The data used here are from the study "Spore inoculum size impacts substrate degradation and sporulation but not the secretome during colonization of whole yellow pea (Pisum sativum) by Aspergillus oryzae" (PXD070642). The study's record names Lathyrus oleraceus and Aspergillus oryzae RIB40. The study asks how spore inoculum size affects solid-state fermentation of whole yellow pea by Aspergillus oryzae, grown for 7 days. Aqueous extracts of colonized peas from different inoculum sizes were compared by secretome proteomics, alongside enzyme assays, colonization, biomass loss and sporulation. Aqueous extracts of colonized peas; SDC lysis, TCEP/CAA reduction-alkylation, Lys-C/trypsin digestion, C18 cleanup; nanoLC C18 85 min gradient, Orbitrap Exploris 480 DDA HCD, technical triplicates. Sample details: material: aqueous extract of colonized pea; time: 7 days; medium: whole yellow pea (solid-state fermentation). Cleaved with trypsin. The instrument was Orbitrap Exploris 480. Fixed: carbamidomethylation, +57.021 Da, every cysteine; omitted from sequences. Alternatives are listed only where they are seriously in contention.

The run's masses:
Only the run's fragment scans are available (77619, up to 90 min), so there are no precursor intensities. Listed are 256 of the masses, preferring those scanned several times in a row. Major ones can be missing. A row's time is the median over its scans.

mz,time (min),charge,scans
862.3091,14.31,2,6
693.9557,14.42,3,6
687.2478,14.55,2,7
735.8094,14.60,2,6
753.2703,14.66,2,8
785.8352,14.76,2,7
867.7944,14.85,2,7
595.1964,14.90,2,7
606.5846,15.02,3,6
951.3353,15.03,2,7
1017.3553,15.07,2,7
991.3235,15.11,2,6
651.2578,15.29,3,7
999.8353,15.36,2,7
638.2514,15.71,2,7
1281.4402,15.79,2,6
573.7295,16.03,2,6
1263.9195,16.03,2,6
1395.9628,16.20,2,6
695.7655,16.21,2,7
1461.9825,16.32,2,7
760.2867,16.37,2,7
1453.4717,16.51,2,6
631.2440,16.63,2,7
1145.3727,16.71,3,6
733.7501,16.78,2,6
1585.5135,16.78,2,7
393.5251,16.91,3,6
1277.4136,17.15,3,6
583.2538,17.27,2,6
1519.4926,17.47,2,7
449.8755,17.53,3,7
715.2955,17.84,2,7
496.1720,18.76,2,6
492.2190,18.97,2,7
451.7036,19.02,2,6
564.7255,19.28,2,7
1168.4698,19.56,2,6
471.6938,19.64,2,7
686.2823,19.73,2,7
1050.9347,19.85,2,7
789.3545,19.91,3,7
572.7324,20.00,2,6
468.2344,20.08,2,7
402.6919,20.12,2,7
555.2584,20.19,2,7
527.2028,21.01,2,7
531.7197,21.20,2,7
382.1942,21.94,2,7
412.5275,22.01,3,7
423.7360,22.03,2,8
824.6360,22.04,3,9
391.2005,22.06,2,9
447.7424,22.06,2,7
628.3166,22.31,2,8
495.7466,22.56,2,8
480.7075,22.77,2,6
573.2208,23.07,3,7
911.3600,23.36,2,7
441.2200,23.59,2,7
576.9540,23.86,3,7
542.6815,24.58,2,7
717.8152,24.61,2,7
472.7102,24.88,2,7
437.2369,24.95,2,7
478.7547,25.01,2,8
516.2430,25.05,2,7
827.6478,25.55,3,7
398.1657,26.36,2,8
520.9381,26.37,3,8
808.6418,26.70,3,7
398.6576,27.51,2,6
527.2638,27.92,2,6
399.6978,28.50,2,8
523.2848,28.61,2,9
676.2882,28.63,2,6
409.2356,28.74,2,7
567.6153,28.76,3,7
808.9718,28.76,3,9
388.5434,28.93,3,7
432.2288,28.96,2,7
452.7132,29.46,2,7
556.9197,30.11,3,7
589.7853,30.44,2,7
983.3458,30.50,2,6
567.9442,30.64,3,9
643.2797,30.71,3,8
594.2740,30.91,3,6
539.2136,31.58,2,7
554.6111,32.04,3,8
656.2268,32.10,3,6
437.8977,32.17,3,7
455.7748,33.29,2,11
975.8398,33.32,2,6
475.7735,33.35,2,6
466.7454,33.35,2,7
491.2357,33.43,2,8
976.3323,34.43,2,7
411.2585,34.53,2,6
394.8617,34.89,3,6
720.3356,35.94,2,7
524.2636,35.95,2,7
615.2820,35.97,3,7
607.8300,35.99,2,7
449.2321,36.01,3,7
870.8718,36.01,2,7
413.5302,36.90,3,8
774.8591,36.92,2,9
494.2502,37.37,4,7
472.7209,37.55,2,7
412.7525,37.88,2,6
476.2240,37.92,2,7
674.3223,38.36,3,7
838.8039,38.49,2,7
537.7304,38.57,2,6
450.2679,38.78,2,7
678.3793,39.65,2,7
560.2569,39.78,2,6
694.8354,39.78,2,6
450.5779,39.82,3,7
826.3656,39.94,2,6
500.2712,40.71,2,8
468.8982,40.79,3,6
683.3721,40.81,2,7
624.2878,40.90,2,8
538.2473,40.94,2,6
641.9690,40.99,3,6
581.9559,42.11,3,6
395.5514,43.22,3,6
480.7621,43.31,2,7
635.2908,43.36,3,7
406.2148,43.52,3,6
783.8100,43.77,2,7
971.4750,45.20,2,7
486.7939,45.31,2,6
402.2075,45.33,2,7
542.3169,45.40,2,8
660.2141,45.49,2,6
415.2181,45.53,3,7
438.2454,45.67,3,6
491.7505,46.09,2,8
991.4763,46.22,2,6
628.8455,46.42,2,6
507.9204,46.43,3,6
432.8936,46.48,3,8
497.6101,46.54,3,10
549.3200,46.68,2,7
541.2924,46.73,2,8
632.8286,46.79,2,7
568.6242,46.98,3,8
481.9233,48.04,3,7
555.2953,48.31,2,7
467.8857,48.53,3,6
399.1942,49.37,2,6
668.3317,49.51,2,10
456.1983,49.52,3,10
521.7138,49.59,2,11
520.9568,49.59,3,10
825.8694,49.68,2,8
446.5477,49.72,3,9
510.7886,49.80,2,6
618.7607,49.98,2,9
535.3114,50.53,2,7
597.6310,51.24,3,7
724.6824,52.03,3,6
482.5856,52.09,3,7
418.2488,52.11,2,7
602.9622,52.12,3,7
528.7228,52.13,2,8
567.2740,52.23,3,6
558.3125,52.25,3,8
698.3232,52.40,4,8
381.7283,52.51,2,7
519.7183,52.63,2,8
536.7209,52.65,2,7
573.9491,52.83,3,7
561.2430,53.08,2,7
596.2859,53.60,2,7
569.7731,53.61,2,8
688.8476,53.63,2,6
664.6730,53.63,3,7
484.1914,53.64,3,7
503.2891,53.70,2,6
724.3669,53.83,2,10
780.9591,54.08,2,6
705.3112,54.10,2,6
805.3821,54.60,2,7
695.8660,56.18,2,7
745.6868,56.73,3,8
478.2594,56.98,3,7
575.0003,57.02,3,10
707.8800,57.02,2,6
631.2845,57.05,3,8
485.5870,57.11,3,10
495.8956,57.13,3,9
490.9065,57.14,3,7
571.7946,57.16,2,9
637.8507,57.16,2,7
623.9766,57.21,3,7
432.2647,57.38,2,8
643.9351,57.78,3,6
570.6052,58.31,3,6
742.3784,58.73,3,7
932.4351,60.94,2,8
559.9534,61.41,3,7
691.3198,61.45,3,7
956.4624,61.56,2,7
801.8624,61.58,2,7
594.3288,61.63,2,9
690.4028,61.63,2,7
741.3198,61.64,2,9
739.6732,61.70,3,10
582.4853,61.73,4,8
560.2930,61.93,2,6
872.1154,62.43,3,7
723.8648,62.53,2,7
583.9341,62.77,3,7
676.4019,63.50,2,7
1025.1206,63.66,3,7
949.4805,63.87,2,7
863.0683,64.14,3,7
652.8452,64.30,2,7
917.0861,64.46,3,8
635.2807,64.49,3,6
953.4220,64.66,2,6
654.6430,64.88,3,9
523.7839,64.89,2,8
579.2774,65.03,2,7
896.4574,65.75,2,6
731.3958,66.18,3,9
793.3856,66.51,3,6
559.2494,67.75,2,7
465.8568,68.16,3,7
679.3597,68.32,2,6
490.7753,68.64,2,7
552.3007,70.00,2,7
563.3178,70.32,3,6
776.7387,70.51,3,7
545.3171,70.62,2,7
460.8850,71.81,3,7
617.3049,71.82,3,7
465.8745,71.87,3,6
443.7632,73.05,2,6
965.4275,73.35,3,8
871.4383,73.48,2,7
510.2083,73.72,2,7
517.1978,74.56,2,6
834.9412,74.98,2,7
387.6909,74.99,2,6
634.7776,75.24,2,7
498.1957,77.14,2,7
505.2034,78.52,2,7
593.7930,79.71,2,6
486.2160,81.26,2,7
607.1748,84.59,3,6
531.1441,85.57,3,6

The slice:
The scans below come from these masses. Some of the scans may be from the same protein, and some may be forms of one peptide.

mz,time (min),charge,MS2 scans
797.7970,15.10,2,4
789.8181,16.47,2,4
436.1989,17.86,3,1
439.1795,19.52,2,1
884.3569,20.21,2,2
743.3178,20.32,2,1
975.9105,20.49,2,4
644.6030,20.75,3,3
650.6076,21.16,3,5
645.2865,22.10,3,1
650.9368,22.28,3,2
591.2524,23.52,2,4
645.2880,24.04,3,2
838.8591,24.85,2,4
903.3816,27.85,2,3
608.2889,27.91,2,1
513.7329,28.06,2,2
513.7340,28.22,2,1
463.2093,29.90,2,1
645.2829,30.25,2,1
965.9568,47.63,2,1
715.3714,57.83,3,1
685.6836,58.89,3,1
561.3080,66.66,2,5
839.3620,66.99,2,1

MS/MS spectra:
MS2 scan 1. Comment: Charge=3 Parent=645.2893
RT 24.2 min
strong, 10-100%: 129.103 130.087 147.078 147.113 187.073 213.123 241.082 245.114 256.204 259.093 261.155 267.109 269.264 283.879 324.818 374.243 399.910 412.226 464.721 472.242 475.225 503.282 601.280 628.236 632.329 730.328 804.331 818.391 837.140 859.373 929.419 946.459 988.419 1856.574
Call: KEVDEEEEQGEEEINK, probability 0.99
Fragment assignments: 129.103 is y_1-H2O; 130.087 is y_1-NH3; 147.113 is y_1; 187.073 is int GE; 241.082 is int EE-H2O; 259.093 is int EE; 261.155 is y_2; 374.243 is y_3; 464.721 is y_8-H2O++; 472.242 is b_4; 503.282 is y_4; 601.280 is b_5; 632.329 is y_5; 730.328 is b_6; 818.391 is y_7; 859.373 is b_7; 929.419 is y_8-NH3; 946.459 is y_8; 988.419 is b_8

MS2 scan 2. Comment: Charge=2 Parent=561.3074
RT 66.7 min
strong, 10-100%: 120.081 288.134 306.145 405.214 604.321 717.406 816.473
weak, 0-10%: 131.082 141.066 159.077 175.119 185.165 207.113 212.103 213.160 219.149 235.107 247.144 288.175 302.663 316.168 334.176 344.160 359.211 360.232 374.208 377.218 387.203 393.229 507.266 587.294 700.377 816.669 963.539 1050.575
Call: GFTVIANMLR, probability 0.50 / GTFVIANMLR, probability 0.40
The peaks leave doubt about the order of one residue pair.
Fragment assignments under the best match: 120.081 is imm. F; 175.119 is y_1; 185.165 is int VI-CO; 213.160 is int VI; 288.134 is b_3-H2O; 302.663 is y_5++; 306.145 is b_3; 359.211 is y_6++; 377.218 is a_4; 387.203 is b_4-H2O; 405.214 is b_4; 587.294 is y_5-NH3; 604.321 is y_5; 700.377 is y_6-NH3; 717.406 is y_6; 816.473 is y_7

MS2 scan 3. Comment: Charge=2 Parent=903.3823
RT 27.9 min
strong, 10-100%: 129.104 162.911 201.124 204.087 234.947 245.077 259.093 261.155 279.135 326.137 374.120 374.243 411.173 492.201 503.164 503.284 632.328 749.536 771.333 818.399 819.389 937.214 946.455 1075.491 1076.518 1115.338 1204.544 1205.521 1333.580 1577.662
Relative to scan 1, the neutral mass is about 128.10 Da lighter. Recurring here: scan 1's y_2, y_3, y_4, y_5, y_7 and y_8.
Call: EVDEEEEQGEEEINK, probability 0.99
Fragment assignments: 129.104 is y_1-H2O; 201.124 is a_2; 245.077 is int DE; 259.093 is int EE; 261.155 is y_2; 326.137 is b_3-H2O; 374.120 is int DEE; 374.243 is y_3; 503.164 is int DEEE; 503.284 is y_4; 632.328 is y_5; 818.399 is y_7; 946.455 is y_8; 1075.491 is y_9; 1204.544 is y_10; 1333.580 is y_11; 1577.662 is y_13

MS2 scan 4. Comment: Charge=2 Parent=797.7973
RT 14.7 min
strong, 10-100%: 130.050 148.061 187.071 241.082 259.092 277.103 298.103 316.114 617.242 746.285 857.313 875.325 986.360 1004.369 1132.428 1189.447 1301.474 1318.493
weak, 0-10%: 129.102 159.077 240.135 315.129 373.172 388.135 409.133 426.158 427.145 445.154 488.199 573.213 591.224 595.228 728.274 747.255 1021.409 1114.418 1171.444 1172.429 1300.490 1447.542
Call: KEDDEEEEQGEEE, probability 0.99
Fragment assignments: 130.050 is y_1-H2O; 148.061 is y_1; 159.077 is int GE-CO; 187.071 is int GE; 240.135 is b_2-H2O; 259.092 is y_2-H2O; 277.103 is y_2; 298.103 is int GEE-H2O; 315.129 is int EQG; 316.114 is int GEE; 373.172 is b_3; 388.135 is y_3-H2O; 445.154 is y_4-H2O; 488.199 is b_4; 573.213 is y_5-H2O; 591.224 is y_5; 595.228 is b_10++; 617.242 is b_5; 728.274 is b_6-H2O; 746.285 is b_6; 857.313 is b_7-H2O; 875.325 is b_7; 986.360 is b_8-H2O; 1004.369 is b_8; 1114.418 is b_9-H2O; 1132.428 is b_9; 1171.444 is b_10-H2O; 1172.429 is b_10-NH3; 1189.447 is b_10; 1300.490 is b_11-H2O; 1301.474 is b_11-NH3; 1318.493 is b_11; 1447.542 is b_12

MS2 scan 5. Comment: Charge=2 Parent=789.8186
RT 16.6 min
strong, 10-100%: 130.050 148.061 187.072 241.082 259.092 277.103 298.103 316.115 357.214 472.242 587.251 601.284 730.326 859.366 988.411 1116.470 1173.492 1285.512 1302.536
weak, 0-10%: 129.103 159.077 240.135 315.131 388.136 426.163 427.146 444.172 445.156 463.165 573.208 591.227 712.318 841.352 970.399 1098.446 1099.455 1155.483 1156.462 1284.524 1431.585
Compared with scan 1, this peptide measures about 355.22 Da lighter. The peaks in common include scan 1's b_4, b_5, b_6, b_7 and b_8. Moved by the same mass: scan 1's y_4 to 148.061 (y_1 here), y_5 to 277.103 (y_2 here), y_7 to 463.165 (y_4 here), y_8 to 591.227 (y_5 here).
Call: KEVDEEEEQGEEE, probability 0.99
Fragment assignments: 130.050 is y_1-H2O; 148.061 is y_1; 159.077 is int GE-CO; 187.072 is int GE; 240.135 is b_2-H2O; 259.092 is y_2-H2O; 277.103 is y_2; 298.103 is int GEE-H2O; 315.131 is int EQG; 316.115 is int GEE; 357.214 is b_3; 388.136 is y_3-H2O; 444.172 is int EEQG; 445.156 is y_4-H2O; 463.165 is y_4; 472.242 is b_4; 587.251 is b_10++; 591.227 is y_5; 601.284 is b_5; 712.318 is b_6-H2O; 730.326 is b_6; 841.352 is b_7-H2O; 859.366 is b_7; 970.399 is b_8-H2O; 988.411 is b_8; 1116.470 is b_9; 1155.483 is b_10-H2O; 1156.462 is b_10-NH3; 1173.492 is b_10; 1284.524 is b_11-H2O; 1285.512 is b_11-NH3; 1302.536 is b_11; 1431.585 is b_12

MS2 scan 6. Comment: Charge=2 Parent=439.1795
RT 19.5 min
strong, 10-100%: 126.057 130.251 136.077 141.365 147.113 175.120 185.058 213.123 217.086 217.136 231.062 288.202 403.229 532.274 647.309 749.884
Call: DDDEDLR, probability 0.99
Fragment assignments: 175.120 is y_1; 231.062 is b_2; 288.202 is y_2; 403.229 is y_3; 532.274 is y_4; 647.309 is y_5

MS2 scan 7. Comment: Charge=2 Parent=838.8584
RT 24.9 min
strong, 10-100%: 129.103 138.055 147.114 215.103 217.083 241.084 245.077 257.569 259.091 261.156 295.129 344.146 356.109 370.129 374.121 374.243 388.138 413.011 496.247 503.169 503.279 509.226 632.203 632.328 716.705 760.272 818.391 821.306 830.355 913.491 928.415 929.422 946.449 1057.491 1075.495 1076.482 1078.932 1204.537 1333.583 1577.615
Relative to scan 3, this peptide measures about 129.05 Da lighter. Recurring here: scan 3's y_3, y_4, y_5, y_7, y_8, y_9, y_10 and y_11.
Call: VDEEEEQGEEEINK, probability 0.99
Fragment assignments: 129.103 is y_1-H2O; 147.114 is y_1; 215.103 is b_2; 217.083 is int DE-CO; 241.084 is int EE-H2O; 245.077 is int DE; 259.091 is int EE; 261.156 is y_2; 344.146 is b_3; 356.109 is int DEE-H2O; 374.121 is int DEE; 374.243 is y_3; 388.138 is int EEE; 503.279 is y_4; 632.328 is y_5; 818.391 is y_7; 830.355 is precursor-NH3++; 929.422 is y_8-NH3; 946.449 is y_8; 1057.491 is y_9-H2O; 1075.495 is y_9; 1204.537 is y_10; 1333.583 is y_11

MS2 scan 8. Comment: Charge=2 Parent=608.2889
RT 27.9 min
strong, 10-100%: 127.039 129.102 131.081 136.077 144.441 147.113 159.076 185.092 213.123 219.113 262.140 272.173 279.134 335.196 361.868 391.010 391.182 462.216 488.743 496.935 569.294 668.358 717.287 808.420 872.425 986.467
Call: SAANGM[+15.9949]VSFTSK, probability 0.99
Fragment assignments: 129.102 is y_1-H2O; 131.081 is a_2; 147.113 is y_1; 159.076 is b_2; 335.196 is y_3; 569.294 is y_5; 668.358 is y_6; 717.287 is b_8-NH3; 808.420 is y_8-CH4SO; 872.425 is y_8; 986.467 is y_9

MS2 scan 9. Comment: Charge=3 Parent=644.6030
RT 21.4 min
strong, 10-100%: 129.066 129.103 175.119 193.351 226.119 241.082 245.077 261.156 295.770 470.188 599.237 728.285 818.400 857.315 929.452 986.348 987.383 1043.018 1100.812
Call: KED[-18.0106]DEEEEQGEEEINK, probability 0.15 / KEDD[-18.0106]EEEEQGEEEINK, probability 0.15 / KE[-18.0106]DDEEEEQGEEEINK, probability 0.05
The peaks do not settle the modification site.
Fragment assignments under the best match: 129.103 is y_1-H2O; 245.077 is int DE; 261.156 is y_2; 470.188 is b_4; 599.237 is b_5; 728.285 is b_6; 818.400 is y_7; 857.315 is b_7; 986.348 is b_8

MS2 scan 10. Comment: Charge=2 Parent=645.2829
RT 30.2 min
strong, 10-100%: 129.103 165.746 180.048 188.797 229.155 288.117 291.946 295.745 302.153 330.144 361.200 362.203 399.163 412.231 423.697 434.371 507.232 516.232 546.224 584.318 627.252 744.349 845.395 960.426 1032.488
Call: [-17.0265]-QFADTCTAAGHK, probability 0.99
Fragment assignments: 129.103 is y_1-H2O; 288.117 is int ADT; 302.153 is a_3; 330.144 is b_3; 412.231 is y_4; 507.232 is y_10-H2O++; 516.232 is y_10++; 546.224 is b_5; 584.318 is y_6; 744.349 is y_7; 845.395 is y_8; 960.426 is y_9

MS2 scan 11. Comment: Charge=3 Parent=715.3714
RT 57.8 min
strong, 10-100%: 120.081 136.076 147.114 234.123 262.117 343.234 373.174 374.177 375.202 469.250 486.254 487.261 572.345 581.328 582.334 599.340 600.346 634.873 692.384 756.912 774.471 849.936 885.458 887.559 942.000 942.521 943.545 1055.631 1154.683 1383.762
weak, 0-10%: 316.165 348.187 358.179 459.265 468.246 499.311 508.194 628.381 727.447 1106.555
Call: NFLAGEEDNVISQVERPVK, probability 0.99
Fragment assignments: 120.081 is imm. F; 147.114 is y_1; 234.123 is a_2; 262.117 is b_2; 343.234 is y_3; 358.179 is b_3-NH3; 375.202 is b_3; 628.381 is y_5; 634.873 is y_11++; 692.384 is y_12++; 727.447 is y_6; 756.912 is y_13++; 849.936 is y_15++; 885.458 is y_16++; 942.000 is y_17++; 942.521 is y_8; 1055.631 is y_9; 1154.683 is y_10; 1383.762 is y_12

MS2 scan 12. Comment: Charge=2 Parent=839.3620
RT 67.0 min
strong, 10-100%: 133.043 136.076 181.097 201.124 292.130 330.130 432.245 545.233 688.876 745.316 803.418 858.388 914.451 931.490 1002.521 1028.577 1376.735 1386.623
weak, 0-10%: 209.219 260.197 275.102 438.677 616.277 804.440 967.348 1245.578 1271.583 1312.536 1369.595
Call: unassigned

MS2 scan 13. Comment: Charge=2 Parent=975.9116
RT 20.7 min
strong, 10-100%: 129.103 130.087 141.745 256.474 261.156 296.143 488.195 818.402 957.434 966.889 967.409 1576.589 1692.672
Call: KEDDEEEEQGEEEINK as its M+1 isotope, probability 0.90
Fragment assignments: 129.103 is y_1-H2O; 130.087 is y_1-NH3; 261.156 is y_2; 488.195 is b_4; 818.402 is y_7; 966.889 is precursor-NH3++; 1576.589 is b_13; 1692.672 is y_14

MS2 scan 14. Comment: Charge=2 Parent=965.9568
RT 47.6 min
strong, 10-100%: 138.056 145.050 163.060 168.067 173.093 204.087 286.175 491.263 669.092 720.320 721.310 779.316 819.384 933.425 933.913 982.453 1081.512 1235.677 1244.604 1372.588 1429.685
Call: TALTDGQYVYVGGDATDGK, probability 0.90
Fragment assignments: 173.093 is b_2; 286.175 is b_3; 720.320 is y_8; 819.384 is y_9; 982.453 is y_10; 1081.512 is y_11; 1244.604 is y_12; 1429.685 is y_14

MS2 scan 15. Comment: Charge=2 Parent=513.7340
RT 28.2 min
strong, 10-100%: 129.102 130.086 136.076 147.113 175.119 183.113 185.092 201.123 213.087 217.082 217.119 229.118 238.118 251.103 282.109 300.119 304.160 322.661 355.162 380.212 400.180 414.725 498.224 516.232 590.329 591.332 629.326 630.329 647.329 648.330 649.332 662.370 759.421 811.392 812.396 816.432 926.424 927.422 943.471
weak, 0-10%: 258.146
Call: TDYEEIEK, probability 0.60
Fragment assignments: 129.102 is y_1-H2O; 130.086 is y_1-NH3; 136.076 is imm. Y; 147.113 is y_1; 217.082 is b_2; 258.146 is y_2-H2O; 629.326 is y_5-H2O; 647.329 is y_5

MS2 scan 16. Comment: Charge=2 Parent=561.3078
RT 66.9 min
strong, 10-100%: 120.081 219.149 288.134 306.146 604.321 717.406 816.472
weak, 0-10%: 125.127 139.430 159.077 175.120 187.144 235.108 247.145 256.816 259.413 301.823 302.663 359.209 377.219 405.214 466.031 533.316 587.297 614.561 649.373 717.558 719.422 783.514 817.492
Call: GFTVIANMLR, probability 0.90
Fragment assignments: 120.081 is imm. F; 175.120 is y_1; 288.134 is b_3-H2O; 302.663 is y_5++; 306.146 is b_3; 359.209 is y_6++; 377.219 is a_4; 405.214 is b_4; 587.297 is y_5-NH3; 604.321 is y_5; 717.406 is y_6; 816.472 is y_7

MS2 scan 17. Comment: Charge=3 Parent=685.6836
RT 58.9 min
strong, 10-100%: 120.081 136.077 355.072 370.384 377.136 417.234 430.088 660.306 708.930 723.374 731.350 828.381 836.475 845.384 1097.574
Call: ASSNLHLLGFGINAENNQR, probability 0.90
Fragment assignments: 120.081 is imm. F; 660.306 is y_5; 723.374 is b_7; 731.350 is y_6; 836.475 is b_8; 845.384 is y_7; 1097.574 is b_11

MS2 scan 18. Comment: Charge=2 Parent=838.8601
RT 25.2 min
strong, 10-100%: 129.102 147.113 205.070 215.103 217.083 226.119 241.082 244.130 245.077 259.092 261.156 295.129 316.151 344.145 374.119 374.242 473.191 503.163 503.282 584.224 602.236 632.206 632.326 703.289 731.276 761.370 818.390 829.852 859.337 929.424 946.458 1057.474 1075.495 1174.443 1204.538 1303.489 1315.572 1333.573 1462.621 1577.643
Same precursor as scan 7 and at about the same time. Recurring here: scan 7's y_3, y_4, y_5, y_7, y_8, y_9, y_10 and y_11.
Call: VDEEEEQGEEEINK, probability 0.99
Fragment assignments: 129.102 is y_1-H2O; 147.113 is y_1; 215.103 is b_2; 217.083 is int DE-CO; 241.082 is int EE-H2O; 244.130 is y_2-NH3; 245.077 is int DE; 259.092 is int EE; 261.156 is y_2; 316.151 is a_3; 344.145 is b_3; 374.119 is int DEE; 374.242 is y_3; 473.191 is b_4; 503.163 is int DEEE; 503.282 is y_4; 584.224 is b_5-H2O; 602.236 is b_5; 632.326 is y_5; 731.276 is b_6; 761.370 is y_6; 818.390 is y_7; 829.852 is precursor-H2O++; 859.337 is b_7; 929.424 is y_8-NH3; 946.458 is y_8; 1057.474 is y_9-H2O; 1075.495 is y_9; 1174.443 is b_10; 1204.538 is y_10; 1303.489 is b_11; 1315.572 is y_11-H2O; 1333.573 is y_11; 1462.621 is y_12; 1577.643 is y_13

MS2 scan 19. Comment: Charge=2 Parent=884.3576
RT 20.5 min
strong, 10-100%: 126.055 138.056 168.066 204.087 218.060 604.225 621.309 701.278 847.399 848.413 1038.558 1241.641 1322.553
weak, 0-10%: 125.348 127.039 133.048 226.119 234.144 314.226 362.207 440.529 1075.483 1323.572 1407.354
Call: GCVESCGGNPECVQSK, probability 0.90
Fragment assignments: 218.060 is b_2; 234.144 is y_2; 362.207 is y_3; 621.309 is y_5; 847.399 is y_7; 1075.483 is y_10; 1322.553 is y_12

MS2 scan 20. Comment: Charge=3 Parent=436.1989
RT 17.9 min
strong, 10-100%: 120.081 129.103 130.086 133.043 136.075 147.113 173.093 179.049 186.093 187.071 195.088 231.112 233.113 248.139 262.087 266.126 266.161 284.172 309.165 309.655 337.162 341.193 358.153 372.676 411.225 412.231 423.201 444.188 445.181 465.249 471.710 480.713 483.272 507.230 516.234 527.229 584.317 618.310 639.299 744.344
Compared with scan 10, the neutral mass is about 17.02 Da heavier. The peaks in common include scan 10's y_4, y_6, y_7 and y_10++.
Call: QFADTCTAAGHK, probability 0.99
Fragment assignments: 120.081 is imm. F; 129.103 is y_1-H2O; 130.086 is y_1-NH3; 133.043 is imm. C(cam); 147.113 is y_1; 173.093 is int TA; 187.071 is int AD; 195.088 is int GH; 248.139 is a_2; 262.087 is int TC; 266.126 is int AGH; 266.161 is y_2-H2O; 284.172 is y_2; 337.162 is int AAGH; 341.193 is y_3; 372.676 is y_7++; 412.231 is y_4; 423.201 is y_8++; 444.188 is b_4-H2O; 471.710 is y_9-H2O++; 480.713 is y_9++; 483.272 is y_5; 507.230 is y_10-H2O++; 516.234 is y_10++; 584.317 is y_6; 744.344 is y_7

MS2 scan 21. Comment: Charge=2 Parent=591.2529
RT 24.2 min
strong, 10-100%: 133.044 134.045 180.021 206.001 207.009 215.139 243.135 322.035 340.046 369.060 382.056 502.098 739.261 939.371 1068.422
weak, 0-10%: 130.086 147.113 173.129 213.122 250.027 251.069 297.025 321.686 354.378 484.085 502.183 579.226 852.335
Call: IESLCSDDDK, probability 0.99
Fragment assignments: 130.086 is y_1-NH3; 133.044 is imm. C(cam); 147.113 is y_1; 215.139 is a_2; 243.135 is b_2; 579.226 is y_5; 739.261 is y_6; 852.335 is y_7; 939.371 is y_8; 1068.422 is y_9

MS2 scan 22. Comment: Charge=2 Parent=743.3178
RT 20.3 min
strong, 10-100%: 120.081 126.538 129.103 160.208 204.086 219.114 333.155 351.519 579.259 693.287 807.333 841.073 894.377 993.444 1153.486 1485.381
Call: FANCVSNNCAGGSK, probability 0.90
Fragment assignments: 120.081 is imm. F; 129.103 is y_1-H2O; 219.114 is b_2; 333.155 is b_3; 579.259 is y_6; 693.287 is y_7; 807.333 is y_8; 894.377 is y_9; 993.444 is y_10; 1153.486 is y_11

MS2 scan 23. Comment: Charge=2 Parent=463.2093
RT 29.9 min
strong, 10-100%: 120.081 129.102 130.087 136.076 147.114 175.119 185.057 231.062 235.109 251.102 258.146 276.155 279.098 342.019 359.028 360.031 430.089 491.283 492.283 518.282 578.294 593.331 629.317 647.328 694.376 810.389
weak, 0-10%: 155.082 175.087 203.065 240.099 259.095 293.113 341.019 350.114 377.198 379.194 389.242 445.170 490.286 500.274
Call: DYEEIEK, probability 0.99
Fragment assignments: 129.102 is y_1-H2O; 130.087 is y_1-NH3; 136.076 is imm. Y; 147.114 is y_1; 251.102 is a_2; 258.146 is y_2-H2O; 259.095 is int EE; 276.155 is y_2; 279.098 is b_2; 293.113 is int YE; 389.242 is y_3; 500.274 is y_4-H2O; 518.282 is y_4; 629.317 is y_5-H2O; 647.328 is y_5; 810.389 is y_6

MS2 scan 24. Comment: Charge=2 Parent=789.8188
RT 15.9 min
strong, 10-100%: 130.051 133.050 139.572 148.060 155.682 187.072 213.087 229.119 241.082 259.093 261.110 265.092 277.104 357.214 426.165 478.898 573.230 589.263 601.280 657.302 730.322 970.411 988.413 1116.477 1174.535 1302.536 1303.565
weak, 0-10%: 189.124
The same precursor as scan 5. Recurring here: that scan's b_3, b_5, b_6, b_8, b_9, b_11, y_1 and y_2.
Call: KEVDEEEEQGEEE, probability 0.99
Fragment assignments: 130.051 is y_1-H2O; 148.060 is y_1; 187.072 is int GE; 229.119 is int EV; 259.093 is y_2-H2O; 277.104 is y_2; 357.214 is b_3; 601.280 is b_5; 730.322 is b_6; 970.411 is b_8-H2O; 988.413 is b_8; 1116.477 is b_9; 1302.536 is b_11

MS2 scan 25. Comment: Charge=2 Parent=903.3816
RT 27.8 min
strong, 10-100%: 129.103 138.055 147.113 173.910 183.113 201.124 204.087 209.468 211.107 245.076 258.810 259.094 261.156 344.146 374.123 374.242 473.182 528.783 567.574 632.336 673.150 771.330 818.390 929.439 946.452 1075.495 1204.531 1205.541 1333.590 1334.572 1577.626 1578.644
Same precursor as scan 3 and at about the same time. The peaks in common include that scan's y_2, y_3, y_5, y_7, y_8, y_9, y_10 and y_11.
Call: EVDEEEEQGEEEINK, probability 0.99
Fragment assignments: 129.103 is y_1-H2O; 147.113 is y_1; 201.124 is a_2; 211.107 is b_2-H2O; 245.076 is int DE; 259.094 is int EE; 261.156 is y_2; 344.146 is b_3; 374.123 is int DEE; 374.242 is y_3; 632.336 is y_5; 818.390 is y_7; 946.452 is y_8; 1075.495 is y_9; 1204.531 is y_10; 1205.541 is y_10 isotope; 1333.590 is y_11

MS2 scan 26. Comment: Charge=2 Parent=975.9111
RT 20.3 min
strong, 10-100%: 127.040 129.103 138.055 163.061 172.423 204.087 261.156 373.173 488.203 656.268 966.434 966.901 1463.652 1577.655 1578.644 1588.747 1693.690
Call: KEDDEEEEQGEEEINK as its M+1 isotope, probability 0.60
Fragment assignments: 129.103 is y_1-H2O; 261.156 is y_2; 373.173 is b_3; 488.203 is b_4; 966.901 is precursor-NH3++; 1577.655 is y_13

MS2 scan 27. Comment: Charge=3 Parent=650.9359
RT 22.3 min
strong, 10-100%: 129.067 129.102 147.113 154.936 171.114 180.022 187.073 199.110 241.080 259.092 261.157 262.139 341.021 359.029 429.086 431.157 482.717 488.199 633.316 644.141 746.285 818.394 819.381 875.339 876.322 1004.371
Relative to scan 4, this peptide measures about 356.21 Da heavier. Shared peaks include scan 4's b_4, b_6, b_7 and b_8. Shifted by that mass: that scan's y_2 to 633.316 (y_5 here).
Call: KEDDEEEEQGEEEIN[+0.9840]K, probability 0.95
Fragment assignments: 129.102 is y_1-H2O; 147.113 is y_1; 187.073 is int GE; 241.080 is int EE-H2O; 259.092 is int EE; 262.139 is y_2; 488.199 is b_4; 633.316 is y_5; 746.285 is b_6; 819.381 is y_7; 875.339 is b_7; 1004.371 is b_8

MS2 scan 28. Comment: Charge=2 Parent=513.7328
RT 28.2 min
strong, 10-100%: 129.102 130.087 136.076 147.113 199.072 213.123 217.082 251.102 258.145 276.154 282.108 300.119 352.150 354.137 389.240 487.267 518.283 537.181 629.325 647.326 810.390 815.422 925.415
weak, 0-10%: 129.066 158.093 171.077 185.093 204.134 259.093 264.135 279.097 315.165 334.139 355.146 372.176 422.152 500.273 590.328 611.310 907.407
Against scan 23, this peptide measures about 101.05 Da heavier. Recurring here: scan 23's y_1, y_2, y_3, y_4, y_5 and y_6.
Call: TDYEEIEK, probability 0.99
Fragment assignments: 129.102 is y_1-H2O; 130.087 is y_1-NH3; 136.076 is imm. Y; 147.113 is y_1; 199.072 is b_2-H2O; 217.082 is b_2; 251.102 is int DY-CO; 258.145 is y_2-H2O; 259.093 is int EE; 276.154 is y_2; 279.097 is int DY; 315.165 is y_5-H2O++; 352.150 is a_3; 372.176 is int EEI; 389.240 is y_3; 500.273 is y_4-H2O; 518.283 is y_4; 537.181 is int DYEE; 647.326 is y_5; 810.390 is y_6; 907.407 is y_7-H2O; 925.415 is y_7

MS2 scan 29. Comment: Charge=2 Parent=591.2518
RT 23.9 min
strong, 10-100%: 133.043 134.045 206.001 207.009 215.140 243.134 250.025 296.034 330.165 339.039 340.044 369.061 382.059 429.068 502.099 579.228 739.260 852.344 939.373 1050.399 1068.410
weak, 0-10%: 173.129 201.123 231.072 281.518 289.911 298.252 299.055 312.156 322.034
The same precursor as scan 21 and at about the same time. The peaks in common include scan 21's b_2, y_5, y_6, y_7, y_8 and y_9.
Call: IESLCSDDDK, probability 0.99
Fragment assignments: 133.043 is imm. C(cam); 173.129 is int SL-CO; 201.123 is int SL; 215.140 is a_2; 243.134 is b_2; 312.156 is b_3-H2O; 330.165 is b_3; 579.228 is y_5; 739.260 is y_6; 852.344 is y_7; 939.373 is y_8; 1050.399 is y_9-H2O; 1068.410 is y_9

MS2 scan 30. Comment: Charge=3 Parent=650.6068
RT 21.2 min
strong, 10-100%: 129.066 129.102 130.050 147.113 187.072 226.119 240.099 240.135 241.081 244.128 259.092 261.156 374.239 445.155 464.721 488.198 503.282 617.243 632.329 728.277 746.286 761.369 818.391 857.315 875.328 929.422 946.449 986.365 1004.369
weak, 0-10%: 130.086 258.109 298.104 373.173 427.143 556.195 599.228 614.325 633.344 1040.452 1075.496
Compared with scan 27, the neutral mass is about 0.99 Da lighter. Recurring here: that scan's b_4, b_6, b_7, b_8 and y_1. Shifted by that mass: scan 27's y_2 to 261.156, y_5 to 632.329, y_7 to 818.391.
Call: KEDDEEEEQGEEEINK, probability 0.99
Fragment assignments: 129.102 is y_1-H2O; 130.086 is y_1-NH3; 147.113 is y_1; 187.072 is int GE; 240.099 is int EQ-H2O; 240.135 is b_2-H2O; 241.081 is int EE-H2O; 244.128 is y_2-NH3; 258.109 is int EQ; 259.092 is int EE; 261.156 is y_2; 373.173 is b_3; 374.239 is y_3; 445.155 is int GEEE; 464.721 is y_8-H2O++; 488.198 is b_4; 503.282 is y_4; 599.228 is b_5-H2O; 617.243 is b_5; 632.329 is y_5; 728.277 is b_6-H2O; 746.286 is b_6; 761.369 is y_6; 818.391 is y_7; 857.315 is b_7-H2O; 875.328 is b_7; 929.422 is y_8-NH3; 946.449 is y_8; 986.365 is b_8-H2O; 1004.369 is b_8; 1075.496 is y_9

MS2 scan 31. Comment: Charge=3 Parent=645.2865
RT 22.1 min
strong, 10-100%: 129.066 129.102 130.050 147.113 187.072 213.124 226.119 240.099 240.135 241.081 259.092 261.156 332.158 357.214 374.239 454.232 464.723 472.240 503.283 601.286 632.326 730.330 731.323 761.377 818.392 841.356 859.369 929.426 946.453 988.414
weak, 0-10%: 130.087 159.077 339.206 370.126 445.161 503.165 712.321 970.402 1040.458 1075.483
The same precursor as scan 1, but 2 min earlier. Recurring here: that scan's b_8, y_1, y_2, y_3, y_4, y_5, y_7 and y_8.
Call: KEVDEEEEQGEEEINK, probability 0.99
Fragment assignments: 129.102 is y_1-H2O; 130.087 is y_1-NH3; 147.113 is y_1; 159.077 is int GE-CO; 187.072 is int GE; 240.135 is b_2-H2O; 241.081 is int EE-H2O; 259.092 is int EE; 261.156 is y_2; 339.206 is b_3-H2O; 357.214 is b_3; 374.239 is y_3; 454.232 is b_4-H2O; 464.723 is y_8-H2O++; 472.240 is b_4; 503.165 is int DEEE; 503.283 is y_4; 601.286 is b_5; 632.326 is y_5; 712.321 is b_6-H2O; 730.330 is b_6; 761.377 is y_6; 818.392 is y_7; 841.356 is b_7-H2O; 859.369 is b_7; 929.426 is y_8-NH3; 946.453 is y_8; 970.402 is b_8-H2O; 988.414 is b_8; 1075.483 is y_9

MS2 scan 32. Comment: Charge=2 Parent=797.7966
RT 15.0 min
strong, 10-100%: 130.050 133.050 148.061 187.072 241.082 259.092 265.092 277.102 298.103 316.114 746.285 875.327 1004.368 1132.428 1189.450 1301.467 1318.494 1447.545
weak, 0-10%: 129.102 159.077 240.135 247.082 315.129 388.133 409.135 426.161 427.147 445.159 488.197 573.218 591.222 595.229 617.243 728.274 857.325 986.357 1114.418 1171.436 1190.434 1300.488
The same precursor as scan 4 and at about the same time. The peaks in common include that scan's b_9, b_10, b_10++, b_11, b_12, y_1, y_2 and y_5.
Call: KEDDEEEEQGEEE, probability 0.99
Fragment assignments: 130.050 is y_1-H2O; 148.061 is y_1; 159.077 is int GE-CO; 187.072 is int GE; 240.135 is b_2-H2O; 259.092 is y_2-H2O; 277.102 is y_2; 298.103 is int GEE-H2O; 315.129 is int EQG; 316.114 is int GEE; 388.133 is y_3-H2O; 445.159 is y_4-H2O; 488.197 is b_4; 573.218 is y_5-H2O; 591.222 is y_5; 595.229 is b_10++; 617.243 is b_5; 728.274 is b_6-H2O; 746.285 is b_6; 857.325 is b_7-H2O; 875.327 is b_7; 986.357 is b_8-H2O; 1004.368 is b_8; 1114.418 is b_9-H2O; 1132.428 is b_9; 1171.436 is b_10-H2O; 1189.450 is b_10; 1300.488 is b_11-H2O; 1301.467 is b_11-NH3; 1318.494 is b_11; 1447.545 is b_12

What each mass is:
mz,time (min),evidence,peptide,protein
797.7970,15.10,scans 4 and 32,KEDDEEEEQGEEE,Vicilin (P13918)
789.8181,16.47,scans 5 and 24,KEVDEEEEQGEEE,a variant or close relative of Vicilin (P13918)
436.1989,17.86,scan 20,QFADTCTAAGHK,"DNA, SC023 (Q2UGA5)"
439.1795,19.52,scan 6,DDDEDLR,a variant or close relative of Vicilin (P13918)
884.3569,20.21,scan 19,GCVESCGGNPECVQSK,"DNA, SC003 (Q2UIW6)"
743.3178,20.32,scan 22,FANCVSNNCAGGSK,"DNA, SC003 (Q2UIW6)"
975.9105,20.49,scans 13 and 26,KEDDEEEEQGEEEINK as its M+1 isotope,Vicilin (P13918)
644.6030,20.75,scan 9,KED[-18.0106]DEEEEQGEEEINK (only a guess),"Vicilin (P13918), if the peptide is right"
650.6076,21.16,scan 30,KEDDEEEEQGEEEINK,Vicilin (P13918)
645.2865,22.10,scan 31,KEVDEEEEQGEEEINK,a variant or close relative of Vicilin (P13918)
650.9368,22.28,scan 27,KEDDEEEEQGEEEIN[+0.9840]K,Vicilin (P13918)
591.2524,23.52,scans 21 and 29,IESLCSDDDK,"DNA, SC023 (Q2UGA5)"
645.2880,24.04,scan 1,KEVDEEEEQGEEEINK,a variant or close relative of Vicilin (P13918)
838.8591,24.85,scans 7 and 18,VDEEEEQGEEEINK,a variant or close relative of Vicilin (P13918)
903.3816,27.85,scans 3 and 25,EVDEEEEQGEEEINK,a variant or close relative of Vicilin (P13918)
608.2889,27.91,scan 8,SAANGM[+15.9949]VSFTSK,"DNA, SC138 (Q2U1Z0)"
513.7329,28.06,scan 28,TDYEEIEK,Vicilin (P13918)
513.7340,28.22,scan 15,TDYEEIEK (uncertain),"Vicilin (P13918), if the peptide is right"
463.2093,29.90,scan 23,DYEEIEK,Vicilin (P13918)
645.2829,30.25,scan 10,[-17.0265]-QFADTCTAAGHK,"DNA, SC023 (Q2UGA5)"
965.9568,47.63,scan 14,TALTDGQYVYVGGDATDGK,"DNA, SC138 (Q2U1Z0)"
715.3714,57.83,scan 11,NFLAGEEDNVISQVERPVK,a variant or close relative of Vicilin (P13918)
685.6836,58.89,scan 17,ASSNLHLLGFGINAENNQR,a variant or close relative of Vicilin (P13918)
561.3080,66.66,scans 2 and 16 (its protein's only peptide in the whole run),GFTVIANMLR,Seed maturation-like protein (A0A9D5GVV6) (rests on one peptide)
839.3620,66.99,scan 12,unassigned,-

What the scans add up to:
- Scans 1, 3, 4, 5, 6, 7, 11, 13, 17, 18, 23, 24, 25, 27, 28, 30, 31 and 32: 11 peptides of Vicilin (P13918, Pisum sativum) or of its close relatives. Scans 9, 15 and 26 may belong here too.
- Scans 8 and 14: 2 peptides of DNA, SC138 (AO090138000042, Q2U1Z0). These scans cover residues 39-57 and 64-75 of its 165 residues.
- Scans 10, 20, 21 and 29: 2 peptides of DNA, SC023 (AO090023000915, Q2UGA5). These scans cover residues 53-62 and 68-79 of its 170 residues.
- Scans 19 and 22: 2 peptides of DNA, SC003 (AO090003001448, Q2UIW6). These scans cover residues 48-77 of its 235 residues.